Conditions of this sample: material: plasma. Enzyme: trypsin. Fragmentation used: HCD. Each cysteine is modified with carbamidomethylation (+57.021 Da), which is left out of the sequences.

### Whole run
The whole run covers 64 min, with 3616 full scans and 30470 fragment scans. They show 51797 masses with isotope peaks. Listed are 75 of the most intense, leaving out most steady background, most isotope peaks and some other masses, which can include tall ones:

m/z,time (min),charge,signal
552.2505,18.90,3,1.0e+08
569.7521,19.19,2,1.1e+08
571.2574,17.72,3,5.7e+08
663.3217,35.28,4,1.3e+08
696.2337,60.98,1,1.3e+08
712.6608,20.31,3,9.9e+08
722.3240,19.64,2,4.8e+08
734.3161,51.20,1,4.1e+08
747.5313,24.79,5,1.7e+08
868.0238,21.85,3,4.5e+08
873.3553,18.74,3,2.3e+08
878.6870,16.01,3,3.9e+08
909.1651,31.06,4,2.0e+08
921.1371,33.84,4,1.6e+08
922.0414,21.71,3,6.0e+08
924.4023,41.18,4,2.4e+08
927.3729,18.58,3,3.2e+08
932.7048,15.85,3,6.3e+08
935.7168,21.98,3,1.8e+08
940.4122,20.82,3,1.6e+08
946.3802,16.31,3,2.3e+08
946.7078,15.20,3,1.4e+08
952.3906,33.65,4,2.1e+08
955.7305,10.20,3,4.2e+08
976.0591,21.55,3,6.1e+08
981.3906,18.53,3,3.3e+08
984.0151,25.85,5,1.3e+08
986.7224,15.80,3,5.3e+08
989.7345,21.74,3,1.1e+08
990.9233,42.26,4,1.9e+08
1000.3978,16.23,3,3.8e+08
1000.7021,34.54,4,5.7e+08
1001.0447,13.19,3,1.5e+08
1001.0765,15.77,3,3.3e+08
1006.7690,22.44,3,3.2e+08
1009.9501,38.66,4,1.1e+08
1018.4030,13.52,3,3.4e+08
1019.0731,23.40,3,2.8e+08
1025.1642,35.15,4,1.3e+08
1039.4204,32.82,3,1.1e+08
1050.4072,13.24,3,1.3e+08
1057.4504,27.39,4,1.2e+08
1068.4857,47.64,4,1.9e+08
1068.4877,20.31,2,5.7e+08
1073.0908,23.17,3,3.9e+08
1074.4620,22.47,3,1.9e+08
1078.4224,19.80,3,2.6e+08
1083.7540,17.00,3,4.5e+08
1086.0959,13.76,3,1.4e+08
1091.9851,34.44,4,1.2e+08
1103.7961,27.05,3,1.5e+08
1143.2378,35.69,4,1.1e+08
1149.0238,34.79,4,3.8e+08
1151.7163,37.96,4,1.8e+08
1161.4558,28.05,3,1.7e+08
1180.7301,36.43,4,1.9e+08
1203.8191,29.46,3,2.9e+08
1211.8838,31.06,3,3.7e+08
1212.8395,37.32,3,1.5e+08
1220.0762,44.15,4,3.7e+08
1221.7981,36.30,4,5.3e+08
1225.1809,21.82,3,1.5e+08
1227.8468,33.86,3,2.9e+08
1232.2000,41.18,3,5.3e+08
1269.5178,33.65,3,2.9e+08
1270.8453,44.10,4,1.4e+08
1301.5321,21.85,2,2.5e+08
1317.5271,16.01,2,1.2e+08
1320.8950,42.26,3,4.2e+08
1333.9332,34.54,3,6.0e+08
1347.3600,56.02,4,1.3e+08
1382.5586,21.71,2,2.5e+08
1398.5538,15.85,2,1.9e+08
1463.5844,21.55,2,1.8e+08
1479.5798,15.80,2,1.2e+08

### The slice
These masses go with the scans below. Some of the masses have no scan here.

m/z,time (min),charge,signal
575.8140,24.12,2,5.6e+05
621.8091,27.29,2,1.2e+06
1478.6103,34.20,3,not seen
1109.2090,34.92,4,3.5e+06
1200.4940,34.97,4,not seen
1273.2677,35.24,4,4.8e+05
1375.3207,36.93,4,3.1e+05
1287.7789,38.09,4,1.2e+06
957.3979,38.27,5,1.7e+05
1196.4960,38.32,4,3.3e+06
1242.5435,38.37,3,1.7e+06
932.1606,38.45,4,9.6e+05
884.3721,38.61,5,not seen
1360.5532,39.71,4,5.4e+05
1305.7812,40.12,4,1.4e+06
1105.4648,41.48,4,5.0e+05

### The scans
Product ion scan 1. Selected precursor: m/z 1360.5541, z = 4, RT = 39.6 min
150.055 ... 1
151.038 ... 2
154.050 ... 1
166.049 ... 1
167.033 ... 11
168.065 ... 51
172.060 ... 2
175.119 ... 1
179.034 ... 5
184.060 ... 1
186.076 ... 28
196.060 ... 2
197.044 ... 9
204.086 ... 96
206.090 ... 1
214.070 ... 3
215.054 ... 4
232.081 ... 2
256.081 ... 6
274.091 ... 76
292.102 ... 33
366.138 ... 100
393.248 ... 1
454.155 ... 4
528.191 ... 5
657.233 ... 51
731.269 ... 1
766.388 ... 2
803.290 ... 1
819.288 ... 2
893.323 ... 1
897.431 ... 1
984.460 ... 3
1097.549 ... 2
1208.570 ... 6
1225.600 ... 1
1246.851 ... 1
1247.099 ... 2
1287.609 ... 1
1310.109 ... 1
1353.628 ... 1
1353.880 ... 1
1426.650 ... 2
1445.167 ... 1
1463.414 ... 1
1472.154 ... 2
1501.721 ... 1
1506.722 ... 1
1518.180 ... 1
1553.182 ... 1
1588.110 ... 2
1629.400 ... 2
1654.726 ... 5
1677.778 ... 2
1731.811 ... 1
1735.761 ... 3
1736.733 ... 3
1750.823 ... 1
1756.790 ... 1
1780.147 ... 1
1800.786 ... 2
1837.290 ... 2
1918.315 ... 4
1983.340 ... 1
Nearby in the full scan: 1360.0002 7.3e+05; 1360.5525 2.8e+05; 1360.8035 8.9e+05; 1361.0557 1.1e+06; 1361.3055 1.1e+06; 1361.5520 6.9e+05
Peptide candidates:
* TLN(HexNAc6Hex7NeuAc3)QSSDELQLSMGNAMFVK 0.90
Peak annotations: HexHexNAc oxonium = 366.138, HexNAc oxonium = 204.086, NeuAc-H2O oxonium = 274.091, HexNAc-2H2O oxonium = 168.065, HexHexNAcNeuAc oxonium = 657.233, NeuAc oxonium = 292.102, HexNAc-H2O oxonium = 186.076, y11-NH3 = 1208.570, Hex2HexNAc oxonium = 528.191, y9 = 984.460, Y4^2 = 1472.154, y10 = 1097.549, y7 = 766.388, y11 = 1225.600, Y5^2 = 1553.182, y8 = 897.431, y3 = 393.248, Y2^2 = 1310.109

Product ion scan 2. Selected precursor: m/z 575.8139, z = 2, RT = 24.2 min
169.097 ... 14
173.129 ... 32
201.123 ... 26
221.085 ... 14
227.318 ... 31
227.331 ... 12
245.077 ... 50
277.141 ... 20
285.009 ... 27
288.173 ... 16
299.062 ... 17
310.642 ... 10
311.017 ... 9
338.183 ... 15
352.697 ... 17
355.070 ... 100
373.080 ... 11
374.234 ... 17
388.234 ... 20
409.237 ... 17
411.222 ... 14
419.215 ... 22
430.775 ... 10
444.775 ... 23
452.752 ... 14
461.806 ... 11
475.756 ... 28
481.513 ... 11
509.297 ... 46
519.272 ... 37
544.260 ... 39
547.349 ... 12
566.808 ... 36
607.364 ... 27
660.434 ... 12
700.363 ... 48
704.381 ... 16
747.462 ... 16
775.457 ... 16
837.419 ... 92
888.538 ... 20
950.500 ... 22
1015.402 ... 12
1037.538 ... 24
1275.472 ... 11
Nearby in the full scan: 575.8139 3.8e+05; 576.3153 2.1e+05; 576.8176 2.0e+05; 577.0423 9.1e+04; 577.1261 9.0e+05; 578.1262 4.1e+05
Peptide candidates:
* LSLHRPALED 0.99
Peak annotations: y7 = 837.419, y2-H2O = 245.077, y6 = 700.363, b9^2 = 509.297, y5 = 544.260, y9^2 = 519.272, parent-H2O^2 = 566.808, a2 = 173.129, y8^2 = 475.756, b5 = 607.364, b2 = 201.123, y9 = 1037.538, b8^2 = 444.775, y7^2 = 419.215, y8 = 950.500, b8 = 888.538, b7^2 = 388.234, a7 = 747.462, b7 = 775.457, SLH internal = 338.183, PALE internal = 411.222, PA internal = 169.097

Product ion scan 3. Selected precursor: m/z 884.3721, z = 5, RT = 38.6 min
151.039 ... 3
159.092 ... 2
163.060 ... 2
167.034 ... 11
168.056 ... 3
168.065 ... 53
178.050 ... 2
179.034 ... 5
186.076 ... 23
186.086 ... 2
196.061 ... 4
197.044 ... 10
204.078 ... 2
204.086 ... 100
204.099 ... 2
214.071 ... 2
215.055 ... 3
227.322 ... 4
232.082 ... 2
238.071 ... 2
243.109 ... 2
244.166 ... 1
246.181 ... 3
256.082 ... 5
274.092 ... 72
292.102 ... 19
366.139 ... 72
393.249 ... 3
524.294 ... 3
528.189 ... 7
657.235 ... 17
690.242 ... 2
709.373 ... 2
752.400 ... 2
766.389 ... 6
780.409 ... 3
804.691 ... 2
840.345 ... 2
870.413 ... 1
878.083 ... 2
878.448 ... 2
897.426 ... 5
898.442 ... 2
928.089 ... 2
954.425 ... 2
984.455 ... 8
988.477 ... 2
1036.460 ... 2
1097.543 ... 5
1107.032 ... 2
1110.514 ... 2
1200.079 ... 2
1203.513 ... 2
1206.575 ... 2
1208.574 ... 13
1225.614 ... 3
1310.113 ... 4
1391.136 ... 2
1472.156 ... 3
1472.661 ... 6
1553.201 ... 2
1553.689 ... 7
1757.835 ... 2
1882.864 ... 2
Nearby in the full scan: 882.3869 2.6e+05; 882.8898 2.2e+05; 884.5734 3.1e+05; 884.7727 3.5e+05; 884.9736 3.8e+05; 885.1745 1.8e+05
Peptide candidates:
* TLN(HexNAc4Hex5NeuAc2)QSSDELQLSMGNAMFVK 0.90
Peak annotations: HexNAc oxonium = 204.086, HexHexNAc oxonium = 366.139, NeuAc-H2O oxonium = 274.092, HexNAc-2H2O oxonium = 168.065, HexNAc-H2O oxonium = 186.076, NeuAc oxonium = 292.102, HexHexNAcNeuAc oxonium = 657.235, y11-NH3 = 1208.574, y9 = 984.455, Hex2HexNAc oxonium = 528.189, y7 = 766.389, Y4^2 iso1 = 1472.661, y8 = 897.426, y10 = 1097.543, Y2^2 = 1310.113, y3 = 393.249, y2 = 246.181, y4 = 524.294, Y4^2 = 1472.156, y11 = 1225.614, NQ internal = 243.109, Y3^2 = 1391.136, b9 = 988.477, Y0^2 = 1107.032, NA internal = 186.086, y6 = 709.373, Y5^2 = 1553.201, y16-NH3^2 = 870.413

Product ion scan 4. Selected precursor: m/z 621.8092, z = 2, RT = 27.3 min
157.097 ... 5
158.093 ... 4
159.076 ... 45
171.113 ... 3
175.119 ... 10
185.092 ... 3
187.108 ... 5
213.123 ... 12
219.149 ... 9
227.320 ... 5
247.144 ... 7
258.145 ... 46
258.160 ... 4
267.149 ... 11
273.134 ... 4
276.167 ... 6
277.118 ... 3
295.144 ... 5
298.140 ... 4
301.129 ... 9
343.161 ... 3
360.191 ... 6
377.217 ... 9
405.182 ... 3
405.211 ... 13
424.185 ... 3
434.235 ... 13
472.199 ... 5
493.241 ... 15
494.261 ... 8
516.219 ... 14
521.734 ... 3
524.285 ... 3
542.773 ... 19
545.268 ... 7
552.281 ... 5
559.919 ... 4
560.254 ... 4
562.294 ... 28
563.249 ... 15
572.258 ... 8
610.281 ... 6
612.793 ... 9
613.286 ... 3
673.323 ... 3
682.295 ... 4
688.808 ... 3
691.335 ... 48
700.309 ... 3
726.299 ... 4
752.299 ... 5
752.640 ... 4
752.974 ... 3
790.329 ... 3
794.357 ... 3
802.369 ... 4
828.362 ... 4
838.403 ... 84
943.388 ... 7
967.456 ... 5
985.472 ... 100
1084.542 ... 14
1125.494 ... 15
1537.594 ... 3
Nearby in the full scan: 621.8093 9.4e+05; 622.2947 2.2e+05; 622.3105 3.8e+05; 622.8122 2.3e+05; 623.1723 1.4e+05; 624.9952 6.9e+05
Peptide candidates:
* SAVFFEQGTTR 0.99
Peak annotations: y8 = 985.472, y7 = 838.403, y6 = 691.335, b3 = 258.145, b2 = 159.076, y5 = 562.294, y9^2 = 542.773, y8^2 = 493.241, y9 = 1084.542, y4 = 434.235, b4 = 405.211, FF-CO internal = 267.149, y1 = 175.119, y3 = 377.217, VF-CO internal = 219.149, VF internal = 247.144, y5-NH3 = 545.268, y2 = 276.167, y3-NH3 = 360.191, b9 = 967.456, b5 = 552.281, FF internal = 295.144, y5-NH3^2 = 273.134, y1-NH3 = 158.093, y6-H2O = 673.323, FE internal = 277.118, a5 = 524.285, FFE internal = 424.185, AV internal = 171.113

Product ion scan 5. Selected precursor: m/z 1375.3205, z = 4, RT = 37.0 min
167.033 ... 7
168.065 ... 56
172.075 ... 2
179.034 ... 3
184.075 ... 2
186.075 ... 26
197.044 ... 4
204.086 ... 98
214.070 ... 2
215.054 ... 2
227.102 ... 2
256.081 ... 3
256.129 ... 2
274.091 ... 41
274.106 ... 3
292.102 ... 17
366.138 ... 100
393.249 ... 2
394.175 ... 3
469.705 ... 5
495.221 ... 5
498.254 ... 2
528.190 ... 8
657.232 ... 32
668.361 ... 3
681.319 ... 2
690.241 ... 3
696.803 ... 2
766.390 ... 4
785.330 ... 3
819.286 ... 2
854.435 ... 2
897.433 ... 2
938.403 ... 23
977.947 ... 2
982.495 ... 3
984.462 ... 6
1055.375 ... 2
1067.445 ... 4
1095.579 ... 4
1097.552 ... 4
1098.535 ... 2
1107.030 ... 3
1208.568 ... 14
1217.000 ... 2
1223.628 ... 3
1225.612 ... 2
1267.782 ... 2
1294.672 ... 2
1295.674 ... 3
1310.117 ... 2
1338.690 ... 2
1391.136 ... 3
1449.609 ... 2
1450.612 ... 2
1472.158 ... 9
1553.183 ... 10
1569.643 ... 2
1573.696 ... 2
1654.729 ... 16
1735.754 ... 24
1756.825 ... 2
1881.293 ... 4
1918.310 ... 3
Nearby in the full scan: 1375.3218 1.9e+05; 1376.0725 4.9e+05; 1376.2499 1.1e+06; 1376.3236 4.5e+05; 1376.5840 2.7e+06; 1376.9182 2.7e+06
Peptide candidates:
* TLNQSSDELQLSMGNAMFVK plus an N-glycan near 3285 Da; its composition is open 0.90
Peak annotations: HexHexNAc oxonium = 366.138, HexNAc oxonium = 204.086, HexNAc-2H2O oxonium = 168.065, NeuAc-H2O oxonium = 274.091, HexHexNAcNeuAc oxonium = 657.232, HexNAc-H2O oxonium = 186.075, NeuAc oxonium = 292.102, y11-NH3 = 1208.568, Y5^2 = 1553.183, Y4^2 = 1472.158, Hex2HexNAc oxonium = 528.190, y9 = 984.462, y7 = 766.390, y10 = 1097.552, Y0^2 = 1107.030, Y3^2 = 1391.136, y11 = 1225.612, y3 = 393.249, y16 = 1756.825, y12 = 1338.690, Y2^2 = 1310.117, y8 = 897.433

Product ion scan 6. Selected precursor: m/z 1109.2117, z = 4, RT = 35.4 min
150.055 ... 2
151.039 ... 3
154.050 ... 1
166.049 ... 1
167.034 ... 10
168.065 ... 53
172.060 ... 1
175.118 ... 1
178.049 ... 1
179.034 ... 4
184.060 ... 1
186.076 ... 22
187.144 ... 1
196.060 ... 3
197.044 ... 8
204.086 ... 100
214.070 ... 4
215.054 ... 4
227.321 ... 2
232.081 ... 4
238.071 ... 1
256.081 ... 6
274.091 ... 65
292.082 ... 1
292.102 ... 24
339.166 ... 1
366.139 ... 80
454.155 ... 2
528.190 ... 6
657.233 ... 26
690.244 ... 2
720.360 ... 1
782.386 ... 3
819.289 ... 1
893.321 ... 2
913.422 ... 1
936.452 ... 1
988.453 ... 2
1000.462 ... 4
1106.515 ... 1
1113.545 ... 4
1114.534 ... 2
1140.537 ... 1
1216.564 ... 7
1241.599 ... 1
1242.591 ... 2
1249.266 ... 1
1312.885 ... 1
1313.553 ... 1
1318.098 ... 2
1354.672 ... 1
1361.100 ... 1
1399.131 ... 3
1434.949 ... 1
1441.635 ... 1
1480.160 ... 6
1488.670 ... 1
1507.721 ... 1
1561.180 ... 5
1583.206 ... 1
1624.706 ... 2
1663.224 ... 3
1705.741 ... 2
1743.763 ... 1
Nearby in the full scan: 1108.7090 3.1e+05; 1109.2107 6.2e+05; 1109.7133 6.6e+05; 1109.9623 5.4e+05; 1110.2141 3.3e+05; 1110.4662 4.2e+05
Peptide candidates:
* TLN(HexNAc4Hex5NeuAc2)QSSDELQLSMGNAM(ox)FVK 0.90
Peak annotations: HexNAc oxonium = 204.086, HexHexNAc oxonium = 366.139, NeuAc-H2O oxonium = 274.091, HexNAc-2H2O oxonium = 168.065, HexHexNAcNeuAc oxonium = 657.233, NeuAc oxonium = 292.102, HexNAc-H2O oxonium = 186.076, Y1^2 = 1216.564, Hex2HexNAc oxonium = 528.190, Y4^2 = 1480.160, Y5^2 = 1561.180, y9 = 1000.462, y10 = 1113.545, Y3^2 = 1399.131, y7 = 782.386, b9 = 988.453, Y2^2 = 1318.098, a2 = 187.144, y8 = 913.422, y11 = 1241.599, y12 = 1354.672

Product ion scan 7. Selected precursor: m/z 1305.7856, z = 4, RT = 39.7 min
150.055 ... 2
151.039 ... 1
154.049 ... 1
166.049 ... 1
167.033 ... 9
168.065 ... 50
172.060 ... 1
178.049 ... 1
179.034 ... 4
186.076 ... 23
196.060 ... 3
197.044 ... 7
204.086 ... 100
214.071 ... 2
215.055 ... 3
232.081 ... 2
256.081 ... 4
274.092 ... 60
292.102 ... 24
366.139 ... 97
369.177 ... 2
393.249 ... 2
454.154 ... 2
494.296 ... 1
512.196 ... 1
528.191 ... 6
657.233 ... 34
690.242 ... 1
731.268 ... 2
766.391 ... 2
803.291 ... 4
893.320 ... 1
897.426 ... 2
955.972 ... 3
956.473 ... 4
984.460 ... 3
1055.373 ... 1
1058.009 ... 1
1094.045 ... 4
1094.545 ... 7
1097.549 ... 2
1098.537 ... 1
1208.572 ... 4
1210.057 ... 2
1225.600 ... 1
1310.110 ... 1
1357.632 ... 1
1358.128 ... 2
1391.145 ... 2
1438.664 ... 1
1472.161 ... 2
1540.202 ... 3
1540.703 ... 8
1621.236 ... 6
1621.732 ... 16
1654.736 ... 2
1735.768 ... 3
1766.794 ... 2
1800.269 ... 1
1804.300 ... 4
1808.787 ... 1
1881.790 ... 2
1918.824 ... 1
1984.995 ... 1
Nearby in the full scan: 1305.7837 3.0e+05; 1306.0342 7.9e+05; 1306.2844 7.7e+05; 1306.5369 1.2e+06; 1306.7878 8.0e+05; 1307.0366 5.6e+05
Peptide candidates:
* TLN(HexNAc5Hex6Fuc1NeuAc3)QSSDELQLSMGNAMFVK 0.90
Peak annotations: HexNAc oxonium = 204.086, HexHexNAc oxonium = 366.139, NeuAc-H2O oxonium = 274.092, HexNAc-2H2O oxonium = 168.065, HexHexNAcNeuAc oxonium = 657.233, NeuAc oxonium = 292.102, HexNAc-H2O oxonium = 186.076, Hex2HexNAc oxonium = 528.191, y11-NH3 = 1208.572, y9 = 984.460, Y4^2 = 1472.161, y7 = 766.391, Y3^2 = 1391.145, y10 = 1097.549, y3 = 393.249, y8 = 897.426, y11 = 1225.600, Y2^2 = 1310.110, HexHexNAcFuc oxonium = 512.196

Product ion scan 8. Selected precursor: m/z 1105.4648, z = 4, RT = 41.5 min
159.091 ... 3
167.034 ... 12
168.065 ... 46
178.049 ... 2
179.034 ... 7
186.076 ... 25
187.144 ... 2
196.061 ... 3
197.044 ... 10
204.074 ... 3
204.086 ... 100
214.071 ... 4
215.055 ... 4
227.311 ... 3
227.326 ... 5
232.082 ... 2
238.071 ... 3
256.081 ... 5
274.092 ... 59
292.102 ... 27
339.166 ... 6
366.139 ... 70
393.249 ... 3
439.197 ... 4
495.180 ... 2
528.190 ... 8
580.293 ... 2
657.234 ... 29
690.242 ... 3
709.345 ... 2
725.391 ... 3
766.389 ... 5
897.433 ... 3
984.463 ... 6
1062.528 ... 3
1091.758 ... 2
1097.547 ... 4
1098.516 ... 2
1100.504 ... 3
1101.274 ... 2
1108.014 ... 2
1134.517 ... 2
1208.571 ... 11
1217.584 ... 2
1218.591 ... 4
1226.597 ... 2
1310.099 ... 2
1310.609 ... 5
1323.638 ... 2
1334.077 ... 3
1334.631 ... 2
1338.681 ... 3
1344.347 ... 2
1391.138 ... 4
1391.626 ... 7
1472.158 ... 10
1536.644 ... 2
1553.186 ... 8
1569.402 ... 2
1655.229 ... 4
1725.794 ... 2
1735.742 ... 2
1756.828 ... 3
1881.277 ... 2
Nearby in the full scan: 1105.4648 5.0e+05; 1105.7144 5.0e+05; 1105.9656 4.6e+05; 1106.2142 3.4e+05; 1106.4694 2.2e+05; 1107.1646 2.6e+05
Peptide candidates:
* TLN(HexNAc4Hex5NeuAc2)QSSDELQLSMGNAMFVK at M+1 0.90
Peak annotations: HexNAc oxonium = 204.086, HexHexNAc oxonium = 366.139, NeuAc-H2O oxonium = 274.092, HexNAc-2H2O oxonium = 168.065, HexHexNAcNeuAc oxonium = 657.234, NeuAc oxonium = 292.102, HexNAc-H2O oxonium = 186.076, y11-NH3 = 1208.571, Y4^2 = 1472.158, Y5^2 = 1553.186, Hex2HexNAc oxonium = 528.190, y9 = 984.463, y7 = 766.389, Y2^2 iso1 = 1310.609, y10 = 1097.547, Y3^2 = 1391.138, y3 = 393.249, y12 = 1338.681, y16 = 1756.828, y8 = 897.433, Y2^2 = 1310.099, b10-H2O = 1098.516, a2 = 187.144

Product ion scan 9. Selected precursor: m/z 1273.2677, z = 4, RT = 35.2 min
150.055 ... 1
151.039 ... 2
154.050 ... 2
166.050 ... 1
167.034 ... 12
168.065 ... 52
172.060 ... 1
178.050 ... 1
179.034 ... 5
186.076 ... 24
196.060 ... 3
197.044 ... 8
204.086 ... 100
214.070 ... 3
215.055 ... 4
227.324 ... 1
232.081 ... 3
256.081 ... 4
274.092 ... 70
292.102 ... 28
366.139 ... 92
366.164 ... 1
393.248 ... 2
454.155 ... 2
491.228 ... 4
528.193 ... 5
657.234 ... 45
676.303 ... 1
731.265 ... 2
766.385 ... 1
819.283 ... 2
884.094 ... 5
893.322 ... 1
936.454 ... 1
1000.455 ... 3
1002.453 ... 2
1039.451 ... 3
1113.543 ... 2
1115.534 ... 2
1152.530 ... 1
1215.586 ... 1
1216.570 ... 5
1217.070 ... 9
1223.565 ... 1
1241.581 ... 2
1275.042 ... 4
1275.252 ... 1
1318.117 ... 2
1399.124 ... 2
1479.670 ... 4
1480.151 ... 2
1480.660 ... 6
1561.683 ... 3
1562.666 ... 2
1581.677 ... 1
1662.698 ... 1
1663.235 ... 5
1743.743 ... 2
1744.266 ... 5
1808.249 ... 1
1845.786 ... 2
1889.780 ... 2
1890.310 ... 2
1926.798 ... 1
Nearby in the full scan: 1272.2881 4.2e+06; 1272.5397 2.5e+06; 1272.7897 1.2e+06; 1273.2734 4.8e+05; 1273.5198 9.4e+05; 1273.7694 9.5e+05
Peptide candidates:
* TLN(HexNAc5Hex6NeuAc3)QSSDELQLSM(ox)GNAMFVK 0.90
Peak annotations: HexNAc oxonium = 204.086, HexHexNAc oxonium = 366.139, NeuAc-H2O oxonium = 274.092, HexNAc-2H2O oxonium = 168.065, HexHexNAcNeuAc oxonium = 657.234, NeuAc oxonium = 292.102, HexNAc-H2O oxonium = 186.076, Y1^2 iso1 = 1217.070, Y4^2 iso1 = 1480.660, Hex2HexNAc oxonium = 528.193, Y1^2 = 1216.570, y9 = 1000.455, Y2^2 = 1318.117, y10 = 1113.543, Y4^2 = 1480.151, Y3^2 = 1399.124, y11 = 1241.581, y3 = 393.248, y7 = 766.385, y9-CH4SO = 936.454

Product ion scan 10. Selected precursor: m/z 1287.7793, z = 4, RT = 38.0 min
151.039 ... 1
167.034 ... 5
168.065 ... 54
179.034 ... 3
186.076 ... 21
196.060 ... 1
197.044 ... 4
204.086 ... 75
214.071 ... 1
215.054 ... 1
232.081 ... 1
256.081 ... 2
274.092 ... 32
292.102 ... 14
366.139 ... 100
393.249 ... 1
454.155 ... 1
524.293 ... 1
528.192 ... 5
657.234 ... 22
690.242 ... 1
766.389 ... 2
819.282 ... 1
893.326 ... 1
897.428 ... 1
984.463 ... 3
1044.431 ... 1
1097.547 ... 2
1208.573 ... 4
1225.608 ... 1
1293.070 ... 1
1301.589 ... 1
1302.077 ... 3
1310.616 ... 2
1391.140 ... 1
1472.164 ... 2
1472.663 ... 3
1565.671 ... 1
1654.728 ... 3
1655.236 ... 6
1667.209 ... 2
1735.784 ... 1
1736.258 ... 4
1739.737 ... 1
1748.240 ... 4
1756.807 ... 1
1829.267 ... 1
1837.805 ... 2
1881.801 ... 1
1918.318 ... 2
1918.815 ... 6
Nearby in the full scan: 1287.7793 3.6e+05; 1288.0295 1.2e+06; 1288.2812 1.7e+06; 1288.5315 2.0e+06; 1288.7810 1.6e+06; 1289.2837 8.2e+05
Peptide candidates:
* TLN(HexNAc6Hex7NeuAc2)QSSDELQLSMGNAMFVK 0.90
Peak annotations: HexHexNAc oxonium = 366.139, HexNAc oxonium = 204.086, HexNAc-2H2O oxonium = 168.065, NeuAc-H2O oxonium = 274.092, HexHexNAcNeuAc oxonium = 657.234, HexNAc-H2O oxonium = 186.076, NeuAc oxonium = 292.102, Hex2HexNAc oxonium = 528.192, y11-NH3 = 1208.573, Y4^2 iso1 = 1472.663, y9 = 984.463, y7 = 766.389, y10 = 1097.547, Y4^2 = 1472.164, y8 = 897.428, y11 = 1225.608, y3 = 393.249, Y3^2 = 1391.140, y16 = 1756.807, y4 = 524.293

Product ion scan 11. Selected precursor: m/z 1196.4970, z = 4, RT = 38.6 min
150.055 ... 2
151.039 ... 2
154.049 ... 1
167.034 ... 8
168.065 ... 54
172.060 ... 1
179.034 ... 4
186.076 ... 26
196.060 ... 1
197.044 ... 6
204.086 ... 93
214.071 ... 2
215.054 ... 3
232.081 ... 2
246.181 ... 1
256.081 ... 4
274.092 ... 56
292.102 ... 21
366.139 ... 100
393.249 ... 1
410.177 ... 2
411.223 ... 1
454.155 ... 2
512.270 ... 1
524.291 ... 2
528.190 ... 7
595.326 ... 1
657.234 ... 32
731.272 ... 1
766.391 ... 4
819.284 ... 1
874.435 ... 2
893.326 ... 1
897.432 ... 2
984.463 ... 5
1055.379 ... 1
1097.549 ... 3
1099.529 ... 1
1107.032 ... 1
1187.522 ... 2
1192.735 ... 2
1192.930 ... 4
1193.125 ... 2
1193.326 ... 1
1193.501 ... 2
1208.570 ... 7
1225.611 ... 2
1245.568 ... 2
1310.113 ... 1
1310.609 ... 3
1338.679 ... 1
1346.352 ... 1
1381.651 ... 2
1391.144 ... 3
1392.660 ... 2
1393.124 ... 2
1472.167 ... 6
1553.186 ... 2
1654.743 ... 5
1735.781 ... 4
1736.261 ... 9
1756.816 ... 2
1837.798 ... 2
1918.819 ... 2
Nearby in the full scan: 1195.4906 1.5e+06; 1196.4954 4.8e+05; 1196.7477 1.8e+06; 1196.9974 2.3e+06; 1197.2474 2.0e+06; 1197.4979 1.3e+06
Peptide candidates:
* TLN(HexNAc5Hex6NeuAc2)QSSDELQLSMGNAMFVK 0.90
Peak annotations: HexHexNAc oxonium = 366.139, HexNAc oxonium = 204.086, NeuAc-H2O oxonium = 274.092, HexNAc-2H2O oxonium = 168.065, HexHexNAcNeuAc oxonium = 657.234, HexNAc-H2O oxonium = 186.076, NeuAc oxonium = 292.102, Hex2HexNAc oxonium = 528.190, y11-NH3 = 1208.570, Y4^2 = 1472.167, y9 = 984.463, y7 = 766.391, y10 = 1097.549, Y2^2 iso1 = 1310.609, Y3^2 = 1391.144, y8 = 897.432, Y5^2 = 1553.186, y11 = 1225.611, y4 = 524.291, y16 = 1756.816, Y2^2 = 1310.113, y3 = 393.249, y2 = 246.181, y5 = 595.326, y12 = 1338.679, Y0^2 = 1107.032

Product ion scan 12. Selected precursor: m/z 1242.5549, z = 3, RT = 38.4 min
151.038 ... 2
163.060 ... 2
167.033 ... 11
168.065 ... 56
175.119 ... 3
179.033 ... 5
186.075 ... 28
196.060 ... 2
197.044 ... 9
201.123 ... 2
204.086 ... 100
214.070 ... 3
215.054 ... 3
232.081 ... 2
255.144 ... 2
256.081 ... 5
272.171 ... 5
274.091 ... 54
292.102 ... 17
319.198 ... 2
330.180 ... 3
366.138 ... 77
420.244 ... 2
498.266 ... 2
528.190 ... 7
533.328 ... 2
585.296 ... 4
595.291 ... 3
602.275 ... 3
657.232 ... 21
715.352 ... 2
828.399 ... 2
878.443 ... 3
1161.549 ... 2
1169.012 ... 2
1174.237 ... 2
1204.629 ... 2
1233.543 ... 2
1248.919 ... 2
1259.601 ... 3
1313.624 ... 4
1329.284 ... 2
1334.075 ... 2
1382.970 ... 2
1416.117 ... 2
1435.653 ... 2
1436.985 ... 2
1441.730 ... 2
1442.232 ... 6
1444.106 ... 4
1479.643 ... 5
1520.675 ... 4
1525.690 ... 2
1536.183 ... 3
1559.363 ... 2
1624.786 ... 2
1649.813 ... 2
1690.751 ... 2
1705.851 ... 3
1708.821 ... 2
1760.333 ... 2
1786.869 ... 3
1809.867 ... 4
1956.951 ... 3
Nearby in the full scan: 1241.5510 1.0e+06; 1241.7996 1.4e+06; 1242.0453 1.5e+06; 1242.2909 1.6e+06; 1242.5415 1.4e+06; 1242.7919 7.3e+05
Peptide candidates:
* LSFFCLAGYTTESGRQEEQTTCTTEGWSPEPR 0.90
Peak annotations: y2 = 272.171, y26^2 = 1479.643, y5 = 585.296, y27^2 = 1536.183, y1 = 175.119, b3-H2O = 330.180, y23^2 = 1334.075, y4 = 498.266, y2-NH3 = 255.144, y7 = 828.399, b2 = 201.123

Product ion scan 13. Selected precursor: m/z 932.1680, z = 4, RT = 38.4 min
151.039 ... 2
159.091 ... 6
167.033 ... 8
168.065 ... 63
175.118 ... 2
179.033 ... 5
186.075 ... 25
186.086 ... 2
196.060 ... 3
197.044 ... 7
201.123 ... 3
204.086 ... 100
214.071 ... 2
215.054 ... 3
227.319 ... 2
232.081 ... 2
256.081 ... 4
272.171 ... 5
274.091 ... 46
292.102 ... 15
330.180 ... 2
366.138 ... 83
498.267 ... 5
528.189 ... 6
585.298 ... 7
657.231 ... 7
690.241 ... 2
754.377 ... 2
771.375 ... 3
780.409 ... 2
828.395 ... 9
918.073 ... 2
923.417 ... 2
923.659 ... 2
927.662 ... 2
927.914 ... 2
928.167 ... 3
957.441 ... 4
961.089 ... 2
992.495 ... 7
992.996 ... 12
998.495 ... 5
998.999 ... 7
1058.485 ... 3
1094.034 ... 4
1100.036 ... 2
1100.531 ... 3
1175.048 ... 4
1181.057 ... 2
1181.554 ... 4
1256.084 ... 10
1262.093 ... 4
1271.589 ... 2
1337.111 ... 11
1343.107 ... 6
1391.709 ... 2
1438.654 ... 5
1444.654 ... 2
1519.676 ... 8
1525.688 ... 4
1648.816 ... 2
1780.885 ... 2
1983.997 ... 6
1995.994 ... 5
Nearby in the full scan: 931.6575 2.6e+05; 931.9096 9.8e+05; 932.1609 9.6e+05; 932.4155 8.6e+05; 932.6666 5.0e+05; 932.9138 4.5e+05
The same neutral mass as scan 12, in a different charge state and at about the same time. Shared peaks include scan 12's b2, y1, y2, y4, y5 and y7.
Peptide candidates:
* LSFFCLAGYTTESGRQEEQTTCTTEGWSPEPR 0.90
Peak annotations: y7 = 828.395, y5 = 585.298, imm. W = 159.091, y2 = 272.171, y4 = 498.267, y8 = 957.441, y9 = 1058.485, y6 = 771.375, parent-NH3^4 iso1 = 928.167, b2 = 201.123, parent-NH3^4 = 927.914, y1 = 175.118, b3-H2O = 330.180, parent-H2O^4 = 927.662

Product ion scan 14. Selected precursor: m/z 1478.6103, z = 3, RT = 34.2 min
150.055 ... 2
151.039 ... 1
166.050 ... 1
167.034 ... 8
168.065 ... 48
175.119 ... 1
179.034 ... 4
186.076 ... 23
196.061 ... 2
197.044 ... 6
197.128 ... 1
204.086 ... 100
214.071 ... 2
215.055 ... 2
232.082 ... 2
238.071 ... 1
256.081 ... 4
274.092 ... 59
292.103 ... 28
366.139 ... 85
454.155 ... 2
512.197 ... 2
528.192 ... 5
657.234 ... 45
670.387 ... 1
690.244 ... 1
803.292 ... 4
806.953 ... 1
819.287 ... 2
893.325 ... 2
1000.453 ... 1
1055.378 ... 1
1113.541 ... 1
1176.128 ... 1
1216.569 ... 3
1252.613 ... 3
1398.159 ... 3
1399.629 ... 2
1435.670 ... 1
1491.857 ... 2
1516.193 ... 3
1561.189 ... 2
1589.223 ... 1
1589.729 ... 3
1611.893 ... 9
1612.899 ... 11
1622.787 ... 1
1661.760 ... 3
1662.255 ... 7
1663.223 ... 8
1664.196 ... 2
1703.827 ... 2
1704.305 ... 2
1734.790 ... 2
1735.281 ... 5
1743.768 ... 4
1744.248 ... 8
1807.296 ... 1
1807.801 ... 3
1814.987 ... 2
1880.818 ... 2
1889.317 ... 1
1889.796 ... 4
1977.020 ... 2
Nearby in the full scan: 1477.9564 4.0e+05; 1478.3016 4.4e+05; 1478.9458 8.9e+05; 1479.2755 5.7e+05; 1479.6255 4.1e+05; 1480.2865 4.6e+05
Peptide candidates: no confident match

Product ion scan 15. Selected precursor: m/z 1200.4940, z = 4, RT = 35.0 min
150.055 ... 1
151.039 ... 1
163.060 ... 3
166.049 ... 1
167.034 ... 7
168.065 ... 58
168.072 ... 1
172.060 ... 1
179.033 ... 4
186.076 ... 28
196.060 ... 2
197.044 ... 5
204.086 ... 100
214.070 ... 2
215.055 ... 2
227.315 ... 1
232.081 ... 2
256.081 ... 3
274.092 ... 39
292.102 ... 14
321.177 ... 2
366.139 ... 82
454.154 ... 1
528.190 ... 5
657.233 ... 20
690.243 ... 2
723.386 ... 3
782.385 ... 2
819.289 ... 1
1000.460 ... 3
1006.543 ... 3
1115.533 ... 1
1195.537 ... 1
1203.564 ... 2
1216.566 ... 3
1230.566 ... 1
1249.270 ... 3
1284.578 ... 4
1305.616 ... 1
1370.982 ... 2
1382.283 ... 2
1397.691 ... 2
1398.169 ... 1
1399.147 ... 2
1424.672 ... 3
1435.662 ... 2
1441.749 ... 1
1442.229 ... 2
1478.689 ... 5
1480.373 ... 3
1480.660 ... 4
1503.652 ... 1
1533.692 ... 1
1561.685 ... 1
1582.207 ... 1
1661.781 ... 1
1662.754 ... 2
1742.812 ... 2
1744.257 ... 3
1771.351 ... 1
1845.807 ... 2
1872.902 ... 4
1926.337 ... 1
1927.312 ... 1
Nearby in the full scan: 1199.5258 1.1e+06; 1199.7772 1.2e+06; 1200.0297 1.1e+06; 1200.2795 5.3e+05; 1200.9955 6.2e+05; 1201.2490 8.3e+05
Peptide candidates: unassigned

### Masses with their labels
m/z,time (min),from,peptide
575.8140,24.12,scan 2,LSLHRPALED
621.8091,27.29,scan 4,SAVFFEQGTTR
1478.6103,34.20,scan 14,no label
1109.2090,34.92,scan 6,TLN(HexNAc4Hex5NeuAc2)QSSDELQLSMGNAM(ox)FVK
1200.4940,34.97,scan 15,no label
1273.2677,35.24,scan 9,TLN(HexNAc5Hex6NeuAc3)QSSDELQLSM(ox)GNAMFVK
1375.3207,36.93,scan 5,"TLNQSSDELQLSMGNAMFVK with an N-glycan of about 3285 Da, composition not settled"
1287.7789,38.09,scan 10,TLN(HexNAc6Hex7NeuAc2)QSSDELQLSMGNAMFVK
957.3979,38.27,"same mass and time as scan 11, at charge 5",TLN(HexNAc5Hex6NeuAc2)QSSDELQLSMGNAMFVK
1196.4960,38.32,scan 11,TLN(HexNAc5Hex6NeuAc2)QSSDELQLSMGNAMFVK
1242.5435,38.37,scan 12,LSFFCLAGYTTESGRQEEQTTCTTEGWSPEPR
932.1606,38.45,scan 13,LSFFCLAGYTTESGRQEEQTTCTTEGWSPEPR
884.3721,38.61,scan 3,TLN(HexNAc4Hex5NeuAc2)QSSDELQLSMGNAMFVK
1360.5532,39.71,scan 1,TLN(HexNAc6Hex7NeuAc3)QSSDELQLSMGNAMFVK
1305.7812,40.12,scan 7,TLN(HexNAc5Hex6Fuc1NeuAc3)QSSDELQLSMGNAMFVK
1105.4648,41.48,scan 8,TLN(HexNAc4Hex5NeuAc2)QSSDELQLSMGNAMFVK at M+1